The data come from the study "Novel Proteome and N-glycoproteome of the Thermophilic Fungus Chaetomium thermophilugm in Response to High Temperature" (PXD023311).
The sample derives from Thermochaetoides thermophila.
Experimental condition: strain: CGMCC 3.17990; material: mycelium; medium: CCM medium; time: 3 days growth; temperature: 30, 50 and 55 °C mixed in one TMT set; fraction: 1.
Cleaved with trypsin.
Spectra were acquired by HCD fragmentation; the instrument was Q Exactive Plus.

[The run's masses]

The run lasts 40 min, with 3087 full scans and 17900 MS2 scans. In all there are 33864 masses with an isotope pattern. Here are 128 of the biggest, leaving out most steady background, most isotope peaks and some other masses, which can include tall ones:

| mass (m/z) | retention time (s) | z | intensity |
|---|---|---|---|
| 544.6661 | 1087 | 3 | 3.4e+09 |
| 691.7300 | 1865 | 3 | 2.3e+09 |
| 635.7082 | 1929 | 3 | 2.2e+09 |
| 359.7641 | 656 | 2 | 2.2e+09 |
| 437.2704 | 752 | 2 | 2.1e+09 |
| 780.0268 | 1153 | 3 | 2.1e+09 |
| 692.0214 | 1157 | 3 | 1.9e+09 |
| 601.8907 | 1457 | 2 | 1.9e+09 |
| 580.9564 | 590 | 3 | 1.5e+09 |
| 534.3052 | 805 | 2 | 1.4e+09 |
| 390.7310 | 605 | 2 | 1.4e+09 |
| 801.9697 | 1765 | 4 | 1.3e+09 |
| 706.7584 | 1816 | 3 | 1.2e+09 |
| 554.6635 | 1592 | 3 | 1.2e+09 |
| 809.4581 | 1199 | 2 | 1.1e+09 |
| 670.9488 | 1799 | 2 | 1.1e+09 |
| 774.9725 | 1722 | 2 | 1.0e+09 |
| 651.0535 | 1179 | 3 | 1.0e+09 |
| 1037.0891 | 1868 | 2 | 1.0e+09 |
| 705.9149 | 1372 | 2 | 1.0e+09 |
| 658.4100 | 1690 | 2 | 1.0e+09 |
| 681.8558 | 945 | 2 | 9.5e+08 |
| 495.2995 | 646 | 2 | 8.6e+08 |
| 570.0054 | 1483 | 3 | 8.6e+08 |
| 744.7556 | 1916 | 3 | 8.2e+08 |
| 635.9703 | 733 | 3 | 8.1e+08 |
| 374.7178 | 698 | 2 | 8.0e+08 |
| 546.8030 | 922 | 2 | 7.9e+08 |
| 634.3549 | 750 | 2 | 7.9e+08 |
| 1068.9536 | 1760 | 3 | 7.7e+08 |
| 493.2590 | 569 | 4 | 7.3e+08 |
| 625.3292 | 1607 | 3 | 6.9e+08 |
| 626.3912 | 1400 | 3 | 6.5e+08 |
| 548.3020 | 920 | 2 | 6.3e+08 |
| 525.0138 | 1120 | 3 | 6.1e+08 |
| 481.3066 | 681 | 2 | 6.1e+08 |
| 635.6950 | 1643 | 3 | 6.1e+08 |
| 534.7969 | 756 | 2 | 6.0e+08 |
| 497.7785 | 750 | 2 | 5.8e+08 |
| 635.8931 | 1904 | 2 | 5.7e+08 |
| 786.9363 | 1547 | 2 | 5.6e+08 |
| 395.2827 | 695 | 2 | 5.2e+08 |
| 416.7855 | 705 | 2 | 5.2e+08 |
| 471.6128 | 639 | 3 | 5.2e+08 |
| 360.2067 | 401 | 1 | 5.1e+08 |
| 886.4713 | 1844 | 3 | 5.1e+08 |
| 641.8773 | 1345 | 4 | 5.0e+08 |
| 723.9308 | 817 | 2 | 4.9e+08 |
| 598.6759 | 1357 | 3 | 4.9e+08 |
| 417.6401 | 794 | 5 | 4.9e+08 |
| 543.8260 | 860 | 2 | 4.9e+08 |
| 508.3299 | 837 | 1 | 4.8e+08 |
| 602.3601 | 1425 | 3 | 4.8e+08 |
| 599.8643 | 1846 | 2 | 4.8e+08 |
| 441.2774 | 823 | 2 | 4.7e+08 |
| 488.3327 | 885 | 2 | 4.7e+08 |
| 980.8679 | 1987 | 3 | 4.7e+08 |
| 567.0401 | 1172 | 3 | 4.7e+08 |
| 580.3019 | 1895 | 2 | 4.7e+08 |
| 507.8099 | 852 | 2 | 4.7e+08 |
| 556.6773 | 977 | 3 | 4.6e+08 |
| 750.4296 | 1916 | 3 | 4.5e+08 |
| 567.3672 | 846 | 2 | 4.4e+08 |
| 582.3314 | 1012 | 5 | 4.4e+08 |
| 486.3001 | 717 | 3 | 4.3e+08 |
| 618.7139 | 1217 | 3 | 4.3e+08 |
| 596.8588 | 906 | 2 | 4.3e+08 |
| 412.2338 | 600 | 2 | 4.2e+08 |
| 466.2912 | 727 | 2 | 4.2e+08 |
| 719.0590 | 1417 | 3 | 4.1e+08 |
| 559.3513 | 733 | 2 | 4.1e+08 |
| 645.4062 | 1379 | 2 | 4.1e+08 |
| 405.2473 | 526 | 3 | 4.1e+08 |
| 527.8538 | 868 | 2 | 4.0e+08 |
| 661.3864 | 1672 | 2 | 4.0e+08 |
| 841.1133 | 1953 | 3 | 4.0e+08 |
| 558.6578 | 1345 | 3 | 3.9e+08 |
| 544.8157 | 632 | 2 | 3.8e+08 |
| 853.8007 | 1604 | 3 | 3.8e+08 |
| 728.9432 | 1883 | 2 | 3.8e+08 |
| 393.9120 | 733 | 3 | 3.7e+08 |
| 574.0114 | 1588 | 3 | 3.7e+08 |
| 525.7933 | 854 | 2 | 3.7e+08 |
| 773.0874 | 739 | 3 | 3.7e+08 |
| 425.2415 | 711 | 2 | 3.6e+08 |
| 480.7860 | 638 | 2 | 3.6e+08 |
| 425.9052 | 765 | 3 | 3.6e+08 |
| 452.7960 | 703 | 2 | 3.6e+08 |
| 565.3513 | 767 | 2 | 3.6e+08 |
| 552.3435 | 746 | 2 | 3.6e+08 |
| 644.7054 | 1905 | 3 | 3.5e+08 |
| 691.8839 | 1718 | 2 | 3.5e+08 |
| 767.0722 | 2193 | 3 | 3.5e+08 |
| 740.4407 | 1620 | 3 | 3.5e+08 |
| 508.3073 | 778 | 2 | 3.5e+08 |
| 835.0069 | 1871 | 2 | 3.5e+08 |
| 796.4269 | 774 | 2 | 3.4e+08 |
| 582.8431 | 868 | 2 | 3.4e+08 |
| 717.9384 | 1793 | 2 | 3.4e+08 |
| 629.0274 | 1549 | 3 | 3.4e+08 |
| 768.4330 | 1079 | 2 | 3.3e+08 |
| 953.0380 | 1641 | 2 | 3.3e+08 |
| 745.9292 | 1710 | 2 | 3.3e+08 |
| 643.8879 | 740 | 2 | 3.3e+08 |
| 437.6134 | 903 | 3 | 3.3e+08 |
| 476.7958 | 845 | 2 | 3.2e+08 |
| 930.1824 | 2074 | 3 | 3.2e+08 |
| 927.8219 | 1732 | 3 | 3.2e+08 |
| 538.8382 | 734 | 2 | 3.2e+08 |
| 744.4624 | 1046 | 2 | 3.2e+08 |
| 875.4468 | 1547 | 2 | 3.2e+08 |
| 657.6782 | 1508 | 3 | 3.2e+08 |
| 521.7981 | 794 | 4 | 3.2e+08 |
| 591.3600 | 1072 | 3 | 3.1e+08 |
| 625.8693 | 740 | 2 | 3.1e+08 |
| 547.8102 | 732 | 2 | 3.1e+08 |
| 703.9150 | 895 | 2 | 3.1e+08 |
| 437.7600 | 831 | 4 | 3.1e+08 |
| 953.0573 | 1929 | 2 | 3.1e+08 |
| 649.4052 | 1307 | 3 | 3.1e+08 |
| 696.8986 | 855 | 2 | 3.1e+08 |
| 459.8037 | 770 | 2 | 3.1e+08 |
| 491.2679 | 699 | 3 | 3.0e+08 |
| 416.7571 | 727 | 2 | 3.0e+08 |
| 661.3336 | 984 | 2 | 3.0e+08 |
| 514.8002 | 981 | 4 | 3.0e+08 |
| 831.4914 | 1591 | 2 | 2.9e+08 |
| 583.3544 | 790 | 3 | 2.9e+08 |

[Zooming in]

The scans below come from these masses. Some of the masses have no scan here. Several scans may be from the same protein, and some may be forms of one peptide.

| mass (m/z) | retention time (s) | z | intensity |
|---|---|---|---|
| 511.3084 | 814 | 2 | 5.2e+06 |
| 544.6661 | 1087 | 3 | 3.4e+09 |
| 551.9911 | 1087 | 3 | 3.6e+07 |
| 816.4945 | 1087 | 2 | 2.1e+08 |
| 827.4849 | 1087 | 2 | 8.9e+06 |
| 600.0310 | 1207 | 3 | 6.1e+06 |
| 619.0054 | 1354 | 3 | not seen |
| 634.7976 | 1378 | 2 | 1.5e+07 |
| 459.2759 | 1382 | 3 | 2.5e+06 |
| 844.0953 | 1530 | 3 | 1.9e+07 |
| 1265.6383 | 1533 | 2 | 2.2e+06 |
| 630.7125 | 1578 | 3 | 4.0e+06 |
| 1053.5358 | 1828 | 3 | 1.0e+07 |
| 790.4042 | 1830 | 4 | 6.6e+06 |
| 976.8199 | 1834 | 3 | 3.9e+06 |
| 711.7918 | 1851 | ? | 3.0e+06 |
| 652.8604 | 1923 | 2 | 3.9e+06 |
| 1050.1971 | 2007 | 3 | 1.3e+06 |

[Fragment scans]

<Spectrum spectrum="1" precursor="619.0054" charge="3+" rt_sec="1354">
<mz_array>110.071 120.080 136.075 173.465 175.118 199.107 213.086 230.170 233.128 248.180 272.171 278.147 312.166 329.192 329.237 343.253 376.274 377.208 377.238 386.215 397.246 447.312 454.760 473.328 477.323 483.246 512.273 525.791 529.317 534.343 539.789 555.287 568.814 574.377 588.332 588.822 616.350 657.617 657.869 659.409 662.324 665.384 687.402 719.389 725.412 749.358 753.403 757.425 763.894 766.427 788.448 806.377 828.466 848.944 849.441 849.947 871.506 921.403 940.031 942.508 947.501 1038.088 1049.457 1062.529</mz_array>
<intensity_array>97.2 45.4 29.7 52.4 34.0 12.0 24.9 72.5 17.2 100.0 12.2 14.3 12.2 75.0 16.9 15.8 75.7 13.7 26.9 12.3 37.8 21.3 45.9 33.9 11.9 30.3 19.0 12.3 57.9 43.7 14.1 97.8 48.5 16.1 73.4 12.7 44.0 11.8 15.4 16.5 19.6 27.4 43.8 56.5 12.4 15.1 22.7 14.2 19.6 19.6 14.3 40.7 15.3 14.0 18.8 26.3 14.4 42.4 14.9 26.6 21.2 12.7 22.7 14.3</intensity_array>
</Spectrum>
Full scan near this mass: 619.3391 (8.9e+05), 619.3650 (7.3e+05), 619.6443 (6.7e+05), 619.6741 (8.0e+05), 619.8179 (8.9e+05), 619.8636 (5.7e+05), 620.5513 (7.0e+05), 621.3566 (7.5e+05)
Sequences that fit:
1. (+229.16)-VAFGDIDDFNRK(+229.16)	high, 98%
From: Glucanase (CTHT_0031000, G0S477, Chaetomium thermophilum)
Peak assignments: y1 +K(+229.16) 376.274; y4^2 +FNR 397.246; y5^2 +D 454.760; y6^2 +D 512.273; y7^2 +I 568.814; y11^2 763.894; b1 +(+229.16)-V 329.237; b5 719.389; b7 +ID 947.501; b8 +D 1062.529; imm. F 120.080; tag ion 230.170

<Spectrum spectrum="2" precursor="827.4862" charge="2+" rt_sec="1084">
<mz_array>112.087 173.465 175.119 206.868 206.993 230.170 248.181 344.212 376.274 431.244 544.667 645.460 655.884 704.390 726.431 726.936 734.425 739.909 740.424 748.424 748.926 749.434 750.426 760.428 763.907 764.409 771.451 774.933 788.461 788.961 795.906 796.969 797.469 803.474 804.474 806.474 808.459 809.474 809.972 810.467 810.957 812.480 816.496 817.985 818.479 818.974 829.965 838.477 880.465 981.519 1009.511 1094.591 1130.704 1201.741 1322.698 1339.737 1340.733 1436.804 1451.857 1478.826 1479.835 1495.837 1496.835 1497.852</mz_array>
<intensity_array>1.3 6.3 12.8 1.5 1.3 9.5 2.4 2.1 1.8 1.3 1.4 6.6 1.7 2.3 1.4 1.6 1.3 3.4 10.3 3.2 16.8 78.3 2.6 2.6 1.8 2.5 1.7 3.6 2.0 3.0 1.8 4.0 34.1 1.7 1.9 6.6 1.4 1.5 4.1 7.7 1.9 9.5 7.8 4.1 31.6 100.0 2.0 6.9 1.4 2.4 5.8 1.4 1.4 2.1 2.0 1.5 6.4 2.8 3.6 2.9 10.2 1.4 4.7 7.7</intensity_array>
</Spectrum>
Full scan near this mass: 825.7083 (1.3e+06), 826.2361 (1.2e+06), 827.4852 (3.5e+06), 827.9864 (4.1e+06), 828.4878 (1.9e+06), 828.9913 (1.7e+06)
Sequences that fit:
1. (+229.16)-NSAGVLSEIK(+229.16)R with a sodium ion in place of a proton (+21.982 Da); the site is not settled	very low, 30%
From: Glucanase (CTHT_0031000, G0S477, Chaetomium thermophilum), if the peptide is right
Peak assignments: y1 +R 175.119; y3 +IK(+229.16) 645.460; y10^2 655.884; b1 +(+229.16)-N 344.212; b2 +S 431.244; b6 771.451; b8 +SE(+21.98) 1009.511; b10^2 +IK(+229.16) 740.424; a8 981.519; precursor-18^2 818.479; precursor-17^2 818.974; imm. R-17 112.087; tag ion 230.170

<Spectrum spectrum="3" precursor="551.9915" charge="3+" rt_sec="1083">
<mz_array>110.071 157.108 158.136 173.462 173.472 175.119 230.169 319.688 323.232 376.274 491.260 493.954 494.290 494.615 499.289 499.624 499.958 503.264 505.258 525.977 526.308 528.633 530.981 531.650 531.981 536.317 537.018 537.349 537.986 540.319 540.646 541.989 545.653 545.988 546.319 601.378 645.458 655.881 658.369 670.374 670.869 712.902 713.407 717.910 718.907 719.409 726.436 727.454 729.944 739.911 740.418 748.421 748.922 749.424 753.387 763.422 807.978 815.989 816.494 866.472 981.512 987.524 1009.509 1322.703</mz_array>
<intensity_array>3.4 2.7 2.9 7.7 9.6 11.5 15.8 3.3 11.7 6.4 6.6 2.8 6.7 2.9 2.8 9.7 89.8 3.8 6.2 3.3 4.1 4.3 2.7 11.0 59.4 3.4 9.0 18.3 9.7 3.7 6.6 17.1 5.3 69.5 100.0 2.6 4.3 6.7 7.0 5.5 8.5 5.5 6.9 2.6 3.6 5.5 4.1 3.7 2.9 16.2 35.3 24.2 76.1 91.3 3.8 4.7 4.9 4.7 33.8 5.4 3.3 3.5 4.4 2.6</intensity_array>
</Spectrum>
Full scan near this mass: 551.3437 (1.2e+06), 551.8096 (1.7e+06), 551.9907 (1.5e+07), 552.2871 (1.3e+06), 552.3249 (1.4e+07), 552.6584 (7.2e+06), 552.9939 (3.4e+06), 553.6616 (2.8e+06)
Sequences that fit: unassigned

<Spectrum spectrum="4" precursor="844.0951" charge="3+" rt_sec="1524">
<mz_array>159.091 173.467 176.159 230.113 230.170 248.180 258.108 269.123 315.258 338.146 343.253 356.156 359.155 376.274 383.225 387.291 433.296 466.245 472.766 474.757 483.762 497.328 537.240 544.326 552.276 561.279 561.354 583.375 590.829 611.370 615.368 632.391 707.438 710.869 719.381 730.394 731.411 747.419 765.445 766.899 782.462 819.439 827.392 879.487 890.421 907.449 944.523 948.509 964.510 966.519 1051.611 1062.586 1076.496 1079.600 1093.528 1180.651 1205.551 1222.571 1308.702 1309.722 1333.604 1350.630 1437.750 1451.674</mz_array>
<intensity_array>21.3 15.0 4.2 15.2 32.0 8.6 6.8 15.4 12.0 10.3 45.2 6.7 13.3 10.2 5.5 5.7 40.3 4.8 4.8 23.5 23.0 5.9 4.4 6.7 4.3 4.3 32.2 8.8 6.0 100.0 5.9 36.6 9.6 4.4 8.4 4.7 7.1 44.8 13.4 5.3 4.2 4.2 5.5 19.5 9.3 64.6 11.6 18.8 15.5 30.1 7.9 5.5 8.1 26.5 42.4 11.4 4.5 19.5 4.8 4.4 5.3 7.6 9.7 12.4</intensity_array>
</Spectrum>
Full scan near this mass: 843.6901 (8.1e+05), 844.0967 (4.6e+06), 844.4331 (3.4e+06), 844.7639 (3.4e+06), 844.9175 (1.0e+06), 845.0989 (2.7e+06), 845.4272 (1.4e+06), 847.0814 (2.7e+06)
Sequences that fit: not identified

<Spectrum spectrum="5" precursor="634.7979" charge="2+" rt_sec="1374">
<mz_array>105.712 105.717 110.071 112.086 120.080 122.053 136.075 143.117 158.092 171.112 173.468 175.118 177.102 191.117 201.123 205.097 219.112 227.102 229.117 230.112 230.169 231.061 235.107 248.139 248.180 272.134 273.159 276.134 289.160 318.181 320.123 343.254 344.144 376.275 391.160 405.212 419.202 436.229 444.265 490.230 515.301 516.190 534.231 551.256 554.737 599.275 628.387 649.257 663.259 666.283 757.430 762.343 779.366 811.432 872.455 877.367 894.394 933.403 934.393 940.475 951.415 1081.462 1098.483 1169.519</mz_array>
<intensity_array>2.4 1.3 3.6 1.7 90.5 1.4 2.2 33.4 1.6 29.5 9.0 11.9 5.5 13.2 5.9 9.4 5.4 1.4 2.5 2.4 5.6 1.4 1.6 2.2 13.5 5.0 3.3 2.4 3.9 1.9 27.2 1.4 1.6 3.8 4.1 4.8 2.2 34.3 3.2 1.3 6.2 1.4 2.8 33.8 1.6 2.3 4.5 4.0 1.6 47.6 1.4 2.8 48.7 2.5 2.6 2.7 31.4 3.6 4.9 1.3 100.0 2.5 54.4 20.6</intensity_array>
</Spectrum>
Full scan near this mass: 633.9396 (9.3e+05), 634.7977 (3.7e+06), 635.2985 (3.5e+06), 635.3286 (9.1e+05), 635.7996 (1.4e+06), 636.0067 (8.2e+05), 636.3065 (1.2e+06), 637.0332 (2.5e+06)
Sequences that fit:
1. VAFGDIDDFNR	high, 99%
From: Glucanase (CTHT_0031000, G0S477, Chaetomium thermophilum)
Peak assignments: y1 +R 175.118; y2 +N 289.160; y3 +F 436.229; y4 +D 551.256; y5 +D 666.283; y6 +I 779.366; y7 +D 894.394; y8 +G 951.415; y9 +F 1098.483; y10 +A 1169.519; b2 +VA 171.112; b3 +F 318.181; b5 +GD 490.230; y1-17 158.092; y2-17 272.134; y3-17 419.202; y4-17 534.231; y5-17 649.257; y6-17 762.343; y7-17 877.367; y8-18 933.403; y8-17 934.393; y9-17 1081.462; a2 143.117; FG-28 internal 177.102; AF-28 internal 191.117; DI-28 internal 201.123; FG internal 205.097; AF internal 219.112; DI internal 229.117; DD internal 231.061; AFG internal 276.134; FGD internal 320.123; DID internal 344.144; AFGD internal 391.160; imm. R-17 112.086; imm. F 120.080

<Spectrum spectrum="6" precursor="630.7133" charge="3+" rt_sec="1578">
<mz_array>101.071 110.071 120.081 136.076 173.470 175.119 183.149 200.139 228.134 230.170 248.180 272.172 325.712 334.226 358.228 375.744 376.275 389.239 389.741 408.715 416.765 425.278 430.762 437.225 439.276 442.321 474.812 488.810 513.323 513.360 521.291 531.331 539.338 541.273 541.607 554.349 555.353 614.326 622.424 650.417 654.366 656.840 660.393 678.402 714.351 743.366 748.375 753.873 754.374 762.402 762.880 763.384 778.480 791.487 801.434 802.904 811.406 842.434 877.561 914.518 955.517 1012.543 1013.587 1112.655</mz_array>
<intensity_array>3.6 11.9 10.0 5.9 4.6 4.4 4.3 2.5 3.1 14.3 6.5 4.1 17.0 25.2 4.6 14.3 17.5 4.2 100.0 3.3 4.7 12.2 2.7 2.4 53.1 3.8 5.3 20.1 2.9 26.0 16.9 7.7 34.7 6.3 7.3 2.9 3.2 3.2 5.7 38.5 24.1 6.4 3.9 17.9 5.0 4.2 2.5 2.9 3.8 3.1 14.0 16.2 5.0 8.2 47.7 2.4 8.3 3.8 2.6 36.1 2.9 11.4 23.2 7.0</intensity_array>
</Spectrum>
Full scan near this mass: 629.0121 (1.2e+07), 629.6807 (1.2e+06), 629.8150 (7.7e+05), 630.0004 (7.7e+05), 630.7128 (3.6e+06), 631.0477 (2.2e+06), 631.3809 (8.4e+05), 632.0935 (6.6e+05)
Sequences that fit:
1. (+229.16)-VLAHQVVIFDYK(+229.16)	high, 99%
From: Hypercellular protein hypA-like protein (CTHT_0028180, G0S7H7, Chaetomium thermophilum)
Peak assignments: y1 +K(+229.16) 376.275; y2 +Y 539.338; y3 +D 654.366; y4 +F 801.434; y5 +I 914.518; y6 +V 1013.587; y7 +V 1112.655; b2 +(+229.16)-VL 442.321; b3 +A 513.360; b4 +H 650.417; b4^2 325.712; b5 +Q 778.480; b5^2 389.741; b6^2 +V 439.276; b7^2 +V 488.810; b6-17^2 430.762; a4 622.424; QV-28 internal 200.139; QV internal 228.134; imm. Q 101.071; imm. H 110.071; imm. F 120.081; imm. Y 136.076; tag ion 230.170

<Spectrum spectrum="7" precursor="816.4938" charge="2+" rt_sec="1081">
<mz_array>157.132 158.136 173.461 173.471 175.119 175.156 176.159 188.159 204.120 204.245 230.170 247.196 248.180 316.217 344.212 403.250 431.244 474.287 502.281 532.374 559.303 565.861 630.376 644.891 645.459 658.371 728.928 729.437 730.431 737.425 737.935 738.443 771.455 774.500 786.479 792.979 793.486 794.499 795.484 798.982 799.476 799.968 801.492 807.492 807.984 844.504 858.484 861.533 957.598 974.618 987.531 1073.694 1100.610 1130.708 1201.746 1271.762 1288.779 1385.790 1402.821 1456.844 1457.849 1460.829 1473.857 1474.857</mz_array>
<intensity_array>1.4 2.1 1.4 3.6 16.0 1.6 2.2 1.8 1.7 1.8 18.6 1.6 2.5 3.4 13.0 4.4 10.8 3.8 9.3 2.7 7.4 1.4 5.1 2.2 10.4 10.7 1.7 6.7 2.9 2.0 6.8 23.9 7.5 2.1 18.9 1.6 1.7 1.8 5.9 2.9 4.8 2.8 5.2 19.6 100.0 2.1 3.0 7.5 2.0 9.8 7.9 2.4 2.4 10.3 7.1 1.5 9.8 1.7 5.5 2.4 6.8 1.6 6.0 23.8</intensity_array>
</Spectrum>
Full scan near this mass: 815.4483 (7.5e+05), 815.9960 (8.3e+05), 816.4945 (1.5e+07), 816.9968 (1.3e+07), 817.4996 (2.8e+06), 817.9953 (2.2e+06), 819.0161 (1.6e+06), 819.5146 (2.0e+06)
Sequences that fit:
1. (+229.16)-NSAGVLSEIK(+229.16)R	high, 99%
From: Glucanase (CTHT_0031000, G0S477, Chaetomium thermophilum)
Peak assignments: y1 +R 175.119; y2 +K(+229.16) 532.374; y3 +I 645.459; y4 +E 774.500; y5 +S 861.533; y6 +L 974.618; y7 +V 1073.694; y8 +G 1130.708; y8^2 565.861; y9 +A 1201.746; y10 +S 1288.779; y10^2 644.891; b1 +(+229.16)-N 344.212; b2 +S 431.244; b3 +A 502.281; b4 +G 559.303; b5 +V 658.371; b6 +L 771.455; b7 +S 858.484; b8 +E 987.531; b9 +I 1100.610; b10^2 +K(+229.16) 729.437; y5-17 844.504; y6-17 957.598; a1 316.217; a2 403.250; a3 474.287; a5 630.376; precursor-18^2 807.492; precursor-17^2 807.984; tag ion 230.170

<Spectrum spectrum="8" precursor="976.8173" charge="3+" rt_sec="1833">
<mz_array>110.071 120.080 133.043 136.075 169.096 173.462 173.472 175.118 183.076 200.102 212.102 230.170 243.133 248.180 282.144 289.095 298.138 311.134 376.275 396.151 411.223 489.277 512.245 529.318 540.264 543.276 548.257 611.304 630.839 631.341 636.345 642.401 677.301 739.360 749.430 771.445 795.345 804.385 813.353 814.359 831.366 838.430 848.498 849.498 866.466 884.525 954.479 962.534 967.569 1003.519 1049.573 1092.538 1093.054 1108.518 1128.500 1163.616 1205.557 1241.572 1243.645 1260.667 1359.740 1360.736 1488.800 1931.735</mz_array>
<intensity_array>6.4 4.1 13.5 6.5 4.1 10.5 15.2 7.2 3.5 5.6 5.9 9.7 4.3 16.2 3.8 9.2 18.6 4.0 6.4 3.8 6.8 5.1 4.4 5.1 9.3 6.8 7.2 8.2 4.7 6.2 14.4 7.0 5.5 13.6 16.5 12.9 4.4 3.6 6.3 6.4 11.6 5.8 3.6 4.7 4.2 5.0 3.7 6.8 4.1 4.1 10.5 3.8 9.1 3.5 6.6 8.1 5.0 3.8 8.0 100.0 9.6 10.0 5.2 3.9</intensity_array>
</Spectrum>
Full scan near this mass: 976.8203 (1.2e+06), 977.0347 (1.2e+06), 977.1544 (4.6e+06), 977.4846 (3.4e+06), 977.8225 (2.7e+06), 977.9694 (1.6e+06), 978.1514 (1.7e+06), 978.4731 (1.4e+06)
Sequences that fit:
1. GAC(+57.02)PTTSGVPAEIEAQVPNSNVIFSNIR	high, 99%
From: Glucanase (CTHT_0031000, G0S477, Chaetomium thermophilum)
Peak assignments: y1 +R 175.118; y4 +SNI 489.277; y5 +F 636.345; y6 +I 749.430; y7 +V 848.498; y8 +N 962.534; y9 +S 1049.573; y10 +N 1163.616; y11 +P 1260.667; y11^2 630.839; y12 +V 1359.740; b3 +GAC(+57.02) 289.095; b9 831.366; b12 +PAE 1128.500; b13 +I 1241.572; y11-17 1243.645; b9-18 813.353; PA internal 169.096; AQ internal 200.102; PN internal 212.102; EI internal 243.133; PAE internal 298.138; PAEI internal 411.223; PNSNV internal 512.245; PAEIE internal 540.264; PTTSGV internal 543.276; PAEIEA internal 611.304; imm. F 120.080; imm. C(cam) 133.043; y11^2+i 631.341; b9-18+i 814.359; y12+i 1360.736

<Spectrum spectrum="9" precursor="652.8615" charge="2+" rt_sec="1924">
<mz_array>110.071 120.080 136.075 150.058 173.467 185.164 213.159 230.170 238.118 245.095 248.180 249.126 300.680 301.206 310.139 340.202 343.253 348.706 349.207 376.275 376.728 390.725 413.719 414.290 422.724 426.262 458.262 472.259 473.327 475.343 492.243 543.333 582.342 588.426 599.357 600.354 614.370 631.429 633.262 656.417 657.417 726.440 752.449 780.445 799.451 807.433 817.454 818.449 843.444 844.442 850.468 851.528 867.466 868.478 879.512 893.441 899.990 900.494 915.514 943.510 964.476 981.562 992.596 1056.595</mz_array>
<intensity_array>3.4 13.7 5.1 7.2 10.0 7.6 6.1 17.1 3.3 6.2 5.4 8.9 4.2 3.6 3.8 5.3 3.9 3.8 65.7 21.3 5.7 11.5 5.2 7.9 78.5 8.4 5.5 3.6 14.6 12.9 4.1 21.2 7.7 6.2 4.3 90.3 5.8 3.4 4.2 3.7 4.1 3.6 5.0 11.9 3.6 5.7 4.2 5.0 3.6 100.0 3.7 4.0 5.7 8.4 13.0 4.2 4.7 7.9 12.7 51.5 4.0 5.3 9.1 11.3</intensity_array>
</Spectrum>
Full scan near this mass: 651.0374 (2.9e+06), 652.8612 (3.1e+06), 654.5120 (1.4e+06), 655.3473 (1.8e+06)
Sequences that fit:
1. (+229.16)-ALEGPM(+15.99)VLVM	high, 99%
From: Glucanase (CTHT_0031000, G0S477, Chaetomium thermophilum)
Peak assignments: y1 +M 150.058; y2 +V 249.126; b1 +(+229.16)-A 301.206; b2 +L 414.290; b3 +E 543.333; b4 +G 600.354; b6 +PM(+15.99) 844.442; b7 +V 943.510; b8 +L 1056.595; b4-18 582.342; b6-64 780.445; b7-64 879.512; b8-64 992.596; a7 915.514; tag ion 230.170

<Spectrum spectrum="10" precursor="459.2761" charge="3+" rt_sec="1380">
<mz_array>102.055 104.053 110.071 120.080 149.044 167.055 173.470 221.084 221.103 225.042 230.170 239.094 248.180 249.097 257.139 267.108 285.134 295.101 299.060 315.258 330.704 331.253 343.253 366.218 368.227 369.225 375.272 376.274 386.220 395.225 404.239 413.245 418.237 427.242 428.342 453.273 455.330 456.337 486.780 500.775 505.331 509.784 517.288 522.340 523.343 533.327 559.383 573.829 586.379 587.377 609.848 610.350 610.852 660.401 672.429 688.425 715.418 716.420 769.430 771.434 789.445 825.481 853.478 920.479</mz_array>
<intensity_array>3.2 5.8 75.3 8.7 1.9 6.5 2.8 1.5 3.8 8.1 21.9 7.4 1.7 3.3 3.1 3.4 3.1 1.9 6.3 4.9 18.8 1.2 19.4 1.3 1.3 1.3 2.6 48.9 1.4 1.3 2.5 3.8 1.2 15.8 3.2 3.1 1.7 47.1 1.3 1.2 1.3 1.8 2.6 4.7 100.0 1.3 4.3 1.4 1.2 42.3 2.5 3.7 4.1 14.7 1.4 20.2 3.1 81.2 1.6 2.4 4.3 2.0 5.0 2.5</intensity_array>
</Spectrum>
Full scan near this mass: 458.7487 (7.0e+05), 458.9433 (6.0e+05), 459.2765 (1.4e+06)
Sequences that fit:
1. (+229.16)-LLMEHFK(+229.16)	high, 99%
From: Putative exocyst complex component sec10 protein (CTHT_0059750, G0SEU6, Chaetomium thermophilum)
Peak assignments: y1 +K(+229.16) 376.274; y2 +F 523.343; y3 +H 660.401; y3^2 330.704; y4 +E 789.445; y4^2 395.225; y5 +M 920.479; y6^2 +L 517.288; b1 +(+229.16)-L 343.253; b2 +L 456.337; b3 +M 587.377; b4 +E 716.420; b5 +H 853.478; b5^2 427.242; b6^2 +F 500.775; y2-18 505.331; y4-18 771.434; y4-18^2 386.220; b5-18^2 418.237; a1 315.258; a2 428.342; a3 559.383; a4 688.425; a5 825.481; precursor-18^3 453.273; EH-18 internal 249.097; HF-28 internal 257.139; EH internal 267.108; HF internal 285.134; imm. E 102.055; imm. M 104.053; imm. H 110.071; imm. F 120.080; tag ion 230.170

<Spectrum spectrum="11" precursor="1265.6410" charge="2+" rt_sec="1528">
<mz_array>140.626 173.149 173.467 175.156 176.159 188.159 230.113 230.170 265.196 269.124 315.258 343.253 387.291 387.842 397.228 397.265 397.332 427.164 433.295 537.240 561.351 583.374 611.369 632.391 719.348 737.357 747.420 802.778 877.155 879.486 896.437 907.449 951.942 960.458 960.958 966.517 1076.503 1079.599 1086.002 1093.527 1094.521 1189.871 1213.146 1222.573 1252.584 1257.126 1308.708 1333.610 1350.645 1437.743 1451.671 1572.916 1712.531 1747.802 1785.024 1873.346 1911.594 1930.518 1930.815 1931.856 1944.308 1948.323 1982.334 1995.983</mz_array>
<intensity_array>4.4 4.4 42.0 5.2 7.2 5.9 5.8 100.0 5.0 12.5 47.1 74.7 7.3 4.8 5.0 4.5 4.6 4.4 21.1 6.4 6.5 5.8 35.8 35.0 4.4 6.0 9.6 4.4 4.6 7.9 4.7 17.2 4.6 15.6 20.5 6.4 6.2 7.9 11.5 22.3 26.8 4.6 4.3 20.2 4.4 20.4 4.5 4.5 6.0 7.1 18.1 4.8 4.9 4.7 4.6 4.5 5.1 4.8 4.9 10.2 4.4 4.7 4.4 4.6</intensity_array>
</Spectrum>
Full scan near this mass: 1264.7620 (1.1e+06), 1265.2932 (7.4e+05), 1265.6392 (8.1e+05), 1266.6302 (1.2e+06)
Sequences that fit: unknown

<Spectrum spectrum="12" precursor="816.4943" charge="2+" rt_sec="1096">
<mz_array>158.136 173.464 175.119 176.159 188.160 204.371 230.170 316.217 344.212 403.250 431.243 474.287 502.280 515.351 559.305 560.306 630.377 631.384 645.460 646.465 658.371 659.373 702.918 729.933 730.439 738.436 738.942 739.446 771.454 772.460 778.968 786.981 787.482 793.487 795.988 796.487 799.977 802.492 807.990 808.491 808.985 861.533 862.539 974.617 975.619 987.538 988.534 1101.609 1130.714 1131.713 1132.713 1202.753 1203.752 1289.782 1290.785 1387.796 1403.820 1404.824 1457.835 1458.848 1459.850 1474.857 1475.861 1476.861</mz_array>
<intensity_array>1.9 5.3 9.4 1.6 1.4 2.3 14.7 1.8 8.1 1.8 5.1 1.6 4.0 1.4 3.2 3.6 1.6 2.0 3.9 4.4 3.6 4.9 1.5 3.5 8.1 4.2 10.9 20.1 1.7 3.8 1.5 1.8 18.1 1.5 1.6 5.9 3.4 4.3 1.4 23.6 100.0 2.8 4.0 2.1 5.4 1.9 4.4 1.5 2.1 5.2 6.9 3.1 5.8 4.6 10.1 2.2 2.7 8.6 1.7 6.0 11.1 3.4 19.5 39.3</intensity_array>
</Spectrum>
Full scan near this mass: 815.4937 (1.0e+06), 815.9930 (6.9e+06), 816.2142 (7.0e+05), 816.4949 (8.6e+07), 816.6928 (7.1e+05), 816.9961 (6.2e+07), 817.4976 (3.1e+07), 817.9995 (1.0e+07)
The same precursor as scan 7 and at about the same time. Recurring here: scan 7's b4, b5, b6, y1, y3, y5, y6 and y8.
Sequences that fit:
1. (+229.16)-NSAGVLSEIK(+229.16)R	fairly high, 90%
From: Glucanase (CTHT_0031000, G0S477, Chaetomium thermophilum)
Peak assignments: y1 +R 175.119; y3 +IK(+229.16) 645.460; y5 +SE 861.533; y6 +L 974.617; y8 +GV 1130.714; b1 +(+229.16)-N 344.212; b2 +S 431.243; b3 +A 502.280; b4 +G 559.305; b5 +V 658.371; b6 +L 771.454; y2-17 515.351; a1 316.217; a2 403.250; a3 474.287; a5 630.377; tag ion 230.170

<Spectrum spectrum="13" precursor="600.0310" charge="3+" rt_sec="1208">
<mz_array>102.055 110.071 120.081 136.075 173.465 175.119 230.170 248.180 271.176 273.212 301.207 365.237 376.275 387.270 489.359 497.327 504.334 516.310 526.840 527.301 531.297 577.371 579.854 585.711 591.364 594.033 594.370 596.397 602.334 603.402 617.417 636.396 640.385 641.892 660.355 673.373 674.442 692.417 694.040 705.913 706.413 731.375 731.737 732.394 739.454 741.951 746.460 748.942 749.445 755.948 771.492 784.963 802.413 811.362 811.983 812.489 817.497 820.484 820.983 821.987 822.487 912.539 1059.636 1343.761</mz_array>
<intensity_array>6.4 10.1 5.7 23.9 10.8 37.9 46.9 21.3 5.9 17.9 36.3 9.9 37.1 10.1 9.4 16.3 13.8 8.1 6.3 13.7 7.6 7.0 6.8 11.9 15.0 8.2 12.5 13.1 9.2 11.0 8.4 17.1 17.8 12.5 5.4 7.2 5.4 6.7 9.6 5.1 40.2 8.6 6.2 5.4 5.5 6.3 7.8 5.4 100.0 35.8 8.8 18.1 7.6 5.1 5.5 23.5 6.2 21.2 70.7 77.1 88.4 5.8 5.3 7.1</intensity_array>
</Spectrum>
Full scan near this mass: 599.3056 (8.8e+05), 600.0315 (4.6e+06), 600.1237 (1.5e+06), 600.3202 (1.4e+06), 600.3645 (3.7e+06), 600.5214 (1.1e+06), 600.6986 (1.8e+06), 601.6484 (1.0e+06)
Sequences that fit:
1. (+229.16)-APELVGK(+229.16)EEVLR	high, 99%
From: Uncharacterized protein (CTHT_0062840, G0SE84, Chaetomium thermophilum)
Peak assignments: y1 +R 175.119; y3 +VL 387.270; y4 +E 516.310; y7 +GK(+229.16)E 1059.636; y8^2 +V 579.854; y9^2 +L 636.396; y11^2 +PE 749.445; b1 +(+229.16)-A 301.207; b3 +PE 527.301; b4 +L 640.385; b5 +V 739.454; b7^2 +GK(+229.16) 577.371; b8^2 +E 641.892; b9^2 +E 706.413; b10^2 +V 755.948; b11^2 +L 812.489; y2-17 271.176; a1 273.212; precursor-18^3 594.033; GK(+229.16)EE internal 673.373; imm. E 102.055; tag ion 230.170; precursor-18^3+i 594.370

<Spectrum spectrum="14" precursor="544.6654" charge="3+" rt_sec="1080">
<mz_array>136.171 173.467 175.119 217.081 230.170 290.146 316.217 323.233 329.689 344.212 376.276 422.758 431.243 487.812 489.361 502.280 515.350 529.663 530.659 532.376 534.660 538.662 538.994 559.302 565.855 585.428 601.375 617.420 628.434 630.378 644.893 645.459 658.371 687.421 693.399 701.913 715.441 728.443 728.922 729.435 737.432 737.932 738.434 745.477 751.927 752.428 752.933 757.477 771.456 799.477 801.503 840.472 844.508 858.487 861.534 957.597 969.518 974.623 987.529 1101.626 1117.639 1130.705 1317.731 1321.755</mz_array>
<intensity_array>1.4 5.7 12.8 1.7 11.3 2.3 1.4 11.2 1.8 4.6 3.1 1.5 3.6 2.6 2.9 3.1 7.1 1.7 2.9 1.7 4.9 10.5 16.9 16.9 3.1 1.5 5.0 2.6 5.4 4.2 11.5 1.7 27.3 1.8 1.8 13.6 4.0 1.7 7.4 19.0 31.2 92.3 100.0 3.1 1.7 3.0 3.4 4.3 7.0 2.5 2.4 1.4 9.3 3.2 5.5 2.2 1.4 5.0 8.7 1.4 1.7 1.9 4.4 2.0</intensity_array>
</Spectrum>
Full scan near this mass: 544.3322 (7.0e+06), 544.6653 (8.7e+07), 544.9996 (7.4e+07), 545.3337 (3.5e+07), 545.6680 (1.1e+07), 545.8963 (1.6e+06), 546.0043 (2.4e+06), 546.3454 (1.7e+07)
Same neutral mass as scan 12, in a different charge state and at about the same time. The peaks in common include scan 12's b4, b5, b6, y1, y3, y5, y6 and y8.
Sequences that fit:
1. (+229.16)-NSAGVLSEIK(+229.16)R	high, 99%
From: Glucanase (CTHT_0031000, G0S477, Chaetomium thermophilum)
Peak assignments: y1 +R 175.119; y2 +K(+229.16) 532.376; y3 +I 645.459; y3^2 323.233; y5 +SE 861.534; y6 +L 974.623; y6^2 487.812; y8 +GV 1130.705; y8^2 565.855; y9^2 +A 601.375; y10^2 +S 644.893; b1 +(+229.16)-N 344.212; b2 +S 431.243; b3 +A 502.280; b4 +G 559.302; b5 +V 658.371; b6 +L 771.456; b7 +S 858.487; b8 +E 987.529; b10^2 +IK(+229.16) 729.435; y2-17 515.350; y3-17 628.434; y4-17 757.477; y5-17 844.508; y5-17^2 422.758; y6-17 957.597; b7-18 840.472; b8-18 969.518; a1 316.217; a5 630.378; precursor-18^3 538.662; precursor-17^3 538.994; SEIK(+229.16) internal 687.421; tag ion 230.170

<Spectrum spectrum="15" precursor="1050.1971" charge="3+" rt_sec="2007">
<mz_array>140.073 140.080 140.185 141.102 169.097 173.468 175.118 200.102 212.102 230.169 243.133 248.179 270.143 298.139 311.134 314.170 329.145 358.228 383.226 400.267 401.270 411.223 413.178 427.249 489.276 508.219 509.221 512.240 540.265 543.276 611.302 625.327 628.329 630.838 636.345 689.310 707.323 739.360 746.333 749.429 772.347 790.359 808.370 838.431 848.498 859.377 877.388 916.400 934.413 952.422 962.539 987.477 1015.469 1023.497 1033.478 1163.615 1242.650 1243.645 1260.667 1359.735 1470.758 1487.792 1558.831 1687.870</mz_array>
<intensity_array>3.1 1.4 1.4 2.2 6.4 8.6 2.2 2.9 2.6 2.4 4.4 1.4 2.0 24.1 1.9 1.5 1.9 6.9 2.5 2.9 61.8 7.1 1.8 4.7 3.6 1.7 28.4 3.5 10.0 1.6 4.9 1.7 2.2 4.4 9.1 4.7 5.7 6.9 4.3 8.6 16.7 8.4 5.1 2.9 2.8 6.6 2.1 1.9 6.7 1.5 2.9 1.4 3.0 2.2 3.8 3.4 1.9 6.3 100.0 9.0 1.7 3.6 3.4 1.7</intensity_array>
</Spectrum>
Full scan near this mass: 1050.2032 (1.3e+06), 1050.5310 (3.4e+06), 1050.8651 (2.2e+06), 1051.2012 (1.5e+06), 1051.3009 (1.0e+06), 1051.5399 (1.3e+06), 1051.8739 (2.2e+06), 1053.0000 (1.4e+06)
Compared with scan 8, the neutral mass is about 220.14 Da heavier. Recurring here: that scan's y5, y6, y7, y8, y10, y11, y11^2 and y12.
Sequences that fit:
1. (+229.16)-GAC(+47.98)PTTSGVPAEIEAQVPNSNVIFSNIR	fairly high, 90%
From: Glucanase (CTHT_0031000, G0S477, Chaetomium thermophilum)
Peak assignments: y1 +R 175.118; y4 +SNI 489.276; y5 +F 636.345; y6 +I 749.429; y7 +V 848.498; y8 +N 962.539; y10 +NS 1163.615; y11 +P 1260.667; y11^2 630.838; y12 +V 1359.735; y13 +Q 1487.792; y14 +A 1558.831; y15 +E 1687.870; b2 +(+229.16)-GA 358.228; b3 +C(+47.98) 509.221; b5 +PT 707.323; b6 +T 808.370; b8 +SG 952.422; y11-18 1242.650; y11-17 1243.645; y13-17 1470.758; b5-18 689.310; b6-18 790.359; b7-18 877.388; b8-18 934.413; b9-18 1033.478; PA-28 internal 141.102; PA internal 169.097; AQ internal 200.102; PN internal 212.102; EI internal 243.133; PAE internal 298.139; EAQ-18 internal 311.134; AEI internal 314.170; EAQ internal 329.145; PAEI internal 411.223; PNSN internal 413.178; PAEIE internal 540.265; PTTSGV internal 543.276; PAEIEA internal 611.302; PNSNVI internal 625.327; tag ion 230.169

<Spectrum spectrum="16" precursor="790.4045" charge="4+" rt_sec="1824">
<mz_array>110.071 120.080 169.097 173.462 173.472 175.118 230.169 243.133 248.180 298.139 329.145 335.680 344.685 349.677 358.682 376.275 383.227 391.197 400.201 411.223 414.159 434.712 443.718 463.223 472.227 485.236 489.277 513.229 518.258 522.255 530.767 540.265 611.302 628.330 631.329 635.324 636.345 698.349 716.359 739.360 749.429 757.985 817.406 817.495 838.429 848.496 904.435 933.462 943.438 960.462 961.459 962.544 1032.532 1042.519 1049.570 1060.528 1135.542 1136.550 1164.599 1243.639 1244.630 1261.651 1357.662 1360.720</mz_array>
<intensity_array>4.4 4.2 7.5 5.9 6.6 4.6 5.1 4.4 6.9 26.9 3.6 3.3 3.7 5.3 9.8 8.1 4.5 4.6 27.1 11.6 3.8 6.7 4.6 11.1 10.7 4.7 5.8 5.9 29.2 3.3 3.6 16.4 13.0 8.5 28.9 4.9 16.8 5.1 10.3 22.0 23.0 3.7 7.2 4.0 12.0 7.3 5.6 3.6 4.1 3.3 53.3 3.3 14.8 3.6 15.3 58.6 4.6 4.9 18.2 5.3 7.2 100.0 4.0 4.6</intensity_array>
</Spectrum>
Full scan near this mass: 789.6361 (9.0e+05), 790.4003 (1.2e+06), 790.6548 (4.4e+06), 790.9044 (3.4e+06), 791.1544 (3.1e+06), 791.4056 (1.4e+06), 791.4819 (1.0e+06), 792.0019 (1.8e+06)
Relative to scan 8, this peptide measures about 230.16 Da heavier. The peaks in common include scan 8's y1, y4, y5, y6, y7, y8 and y9.
Sequences that fit:
1. (+229.16)-GAC(+57.02)PTTSGVPAEIEAQVPN(+0.98)SNVIFSNIR	high, 99%
From: Glucanase (CTHT_0031000, G0S477, Chaetomium thermophilum)
Peak assignments: y1 +R 175.118; y4 +SNI 489.277; y5 +F 636.345; y6 +I 749.429; y7 +V 848.496; y8 +N 962.544; y9 +S 1049.570; y10 +N(+0.98) 1164.599; y11 +P 1261.651; y11^2 631.329; y12 +V 1360.720; b3 +(+229.16)-GAC(+57.02) 518.258; b5 +PT 716.359; b6 +T 817.406; b7 +S 904.435; b8 +G 961.459; b9 +V 1060.528; b12 +PAE 1357.662; y11-18 1243.639; y11-17 1244.630; b5-18 698.349; b9-18 1042.519; a8 933.462; a9 1032.532; PA internal 169.097; EI internal 243.133; PAE internal 298.139; EAQ internal 329.145; PAEI internal 411.223; PN(+0.98)SN internal 414.159; PN(+0.98)SNV internal 513.229; PAEIE internal 540.265; PAEIEA internal 611.302; imm. F 120.080; tag ion 230.169

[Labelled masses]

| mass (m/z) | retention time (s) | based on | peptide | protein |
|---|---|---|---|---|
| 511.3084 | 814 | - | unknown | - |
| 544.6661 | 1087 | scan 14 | (+229.16)-NSAGVLSEIK(+229.16)R | Glucanase (G0S477) |
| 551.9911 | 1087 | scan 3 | unknown | - |
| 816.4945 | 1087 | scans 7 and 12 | (+229.16)-NSAGVLSEIK(+229.16)R | Glucanase (G0S477) |
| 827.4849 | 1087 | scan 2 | (+229.16)-NSAGVLSEIK(+229.16)R, carrying a sodium ion in place of a proton (+21.982 Da) at an undetermined site (only a guess) | Glucanase (G0S477), if the peptide is right |
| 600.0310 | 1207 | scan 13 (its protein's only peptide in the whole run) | (+229.16)-APELVGK(+229.16)EEVLR | Uncharacterized protein (G0SE84) (rests on one peptide) |
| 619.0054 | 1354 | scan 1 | (+229.16)-VAFGDIDDFNRK(+229.16) | Glucanase (G0S477) |
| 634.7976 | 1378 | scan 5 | VAFGDIDDFNR | Glucanase (G0S477) |
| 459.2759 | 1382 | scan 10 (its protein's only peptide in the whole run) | (+229.16)-LLMEHFK(+229.16) | Putative exocyst complex component sec10 protein (G0SEU6) (rests on one peptide) |
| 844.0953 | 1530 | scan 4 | unknown | - |
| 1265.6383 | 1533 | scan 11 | unknown | - |
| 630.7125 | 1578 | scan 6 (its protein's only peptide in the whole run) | (+229.16)-VLAHQVVIFDYK(+229.16) | Hypercellular protein hypA-like protein (G0S7H7) (rests on one peptide) |
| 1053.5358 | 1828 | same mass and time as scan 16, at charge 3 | (+229.16)-GAC(+57.02)PTTSGVPAEIEAQVPN(+0.98)SNVIFSNIR | Glucanase (G0S477) |
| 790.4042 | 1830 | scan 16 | (+229.16)-GAC(+57.02)PTTSGVPAEIEAQVPN(+0.98)SNVIFSNIR | Glucanase (G0S477) |
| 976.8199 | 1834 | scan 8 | GAC(+57.02)PTTSGVPAEIEAQVPNSNVIFSNIR | Glucanase (G0S477) |
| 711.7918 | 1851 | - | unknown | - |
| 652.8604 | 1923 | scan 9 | (+229.16)-ALEGPM(+15.99)VLVM | Glucanase (G0S477) |
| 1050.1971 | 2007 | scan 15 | (+229.16)-GAC(+47.98)PTTSGVPAEIEAQVPNSNVIFSNIR | Glucanase (G0S477) |

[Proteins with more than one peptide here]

- Scans 1, 5, 7, 8, 9, 12, 14, 15 and 16: 5 peptides of Glucanase (CTHT_0031000, G0S477, Chaetomium thermophilum). These scans cover residues 314-324, 358-369, 378-387 and 417-444 of its 530 residues. Scan 2 may belong here too.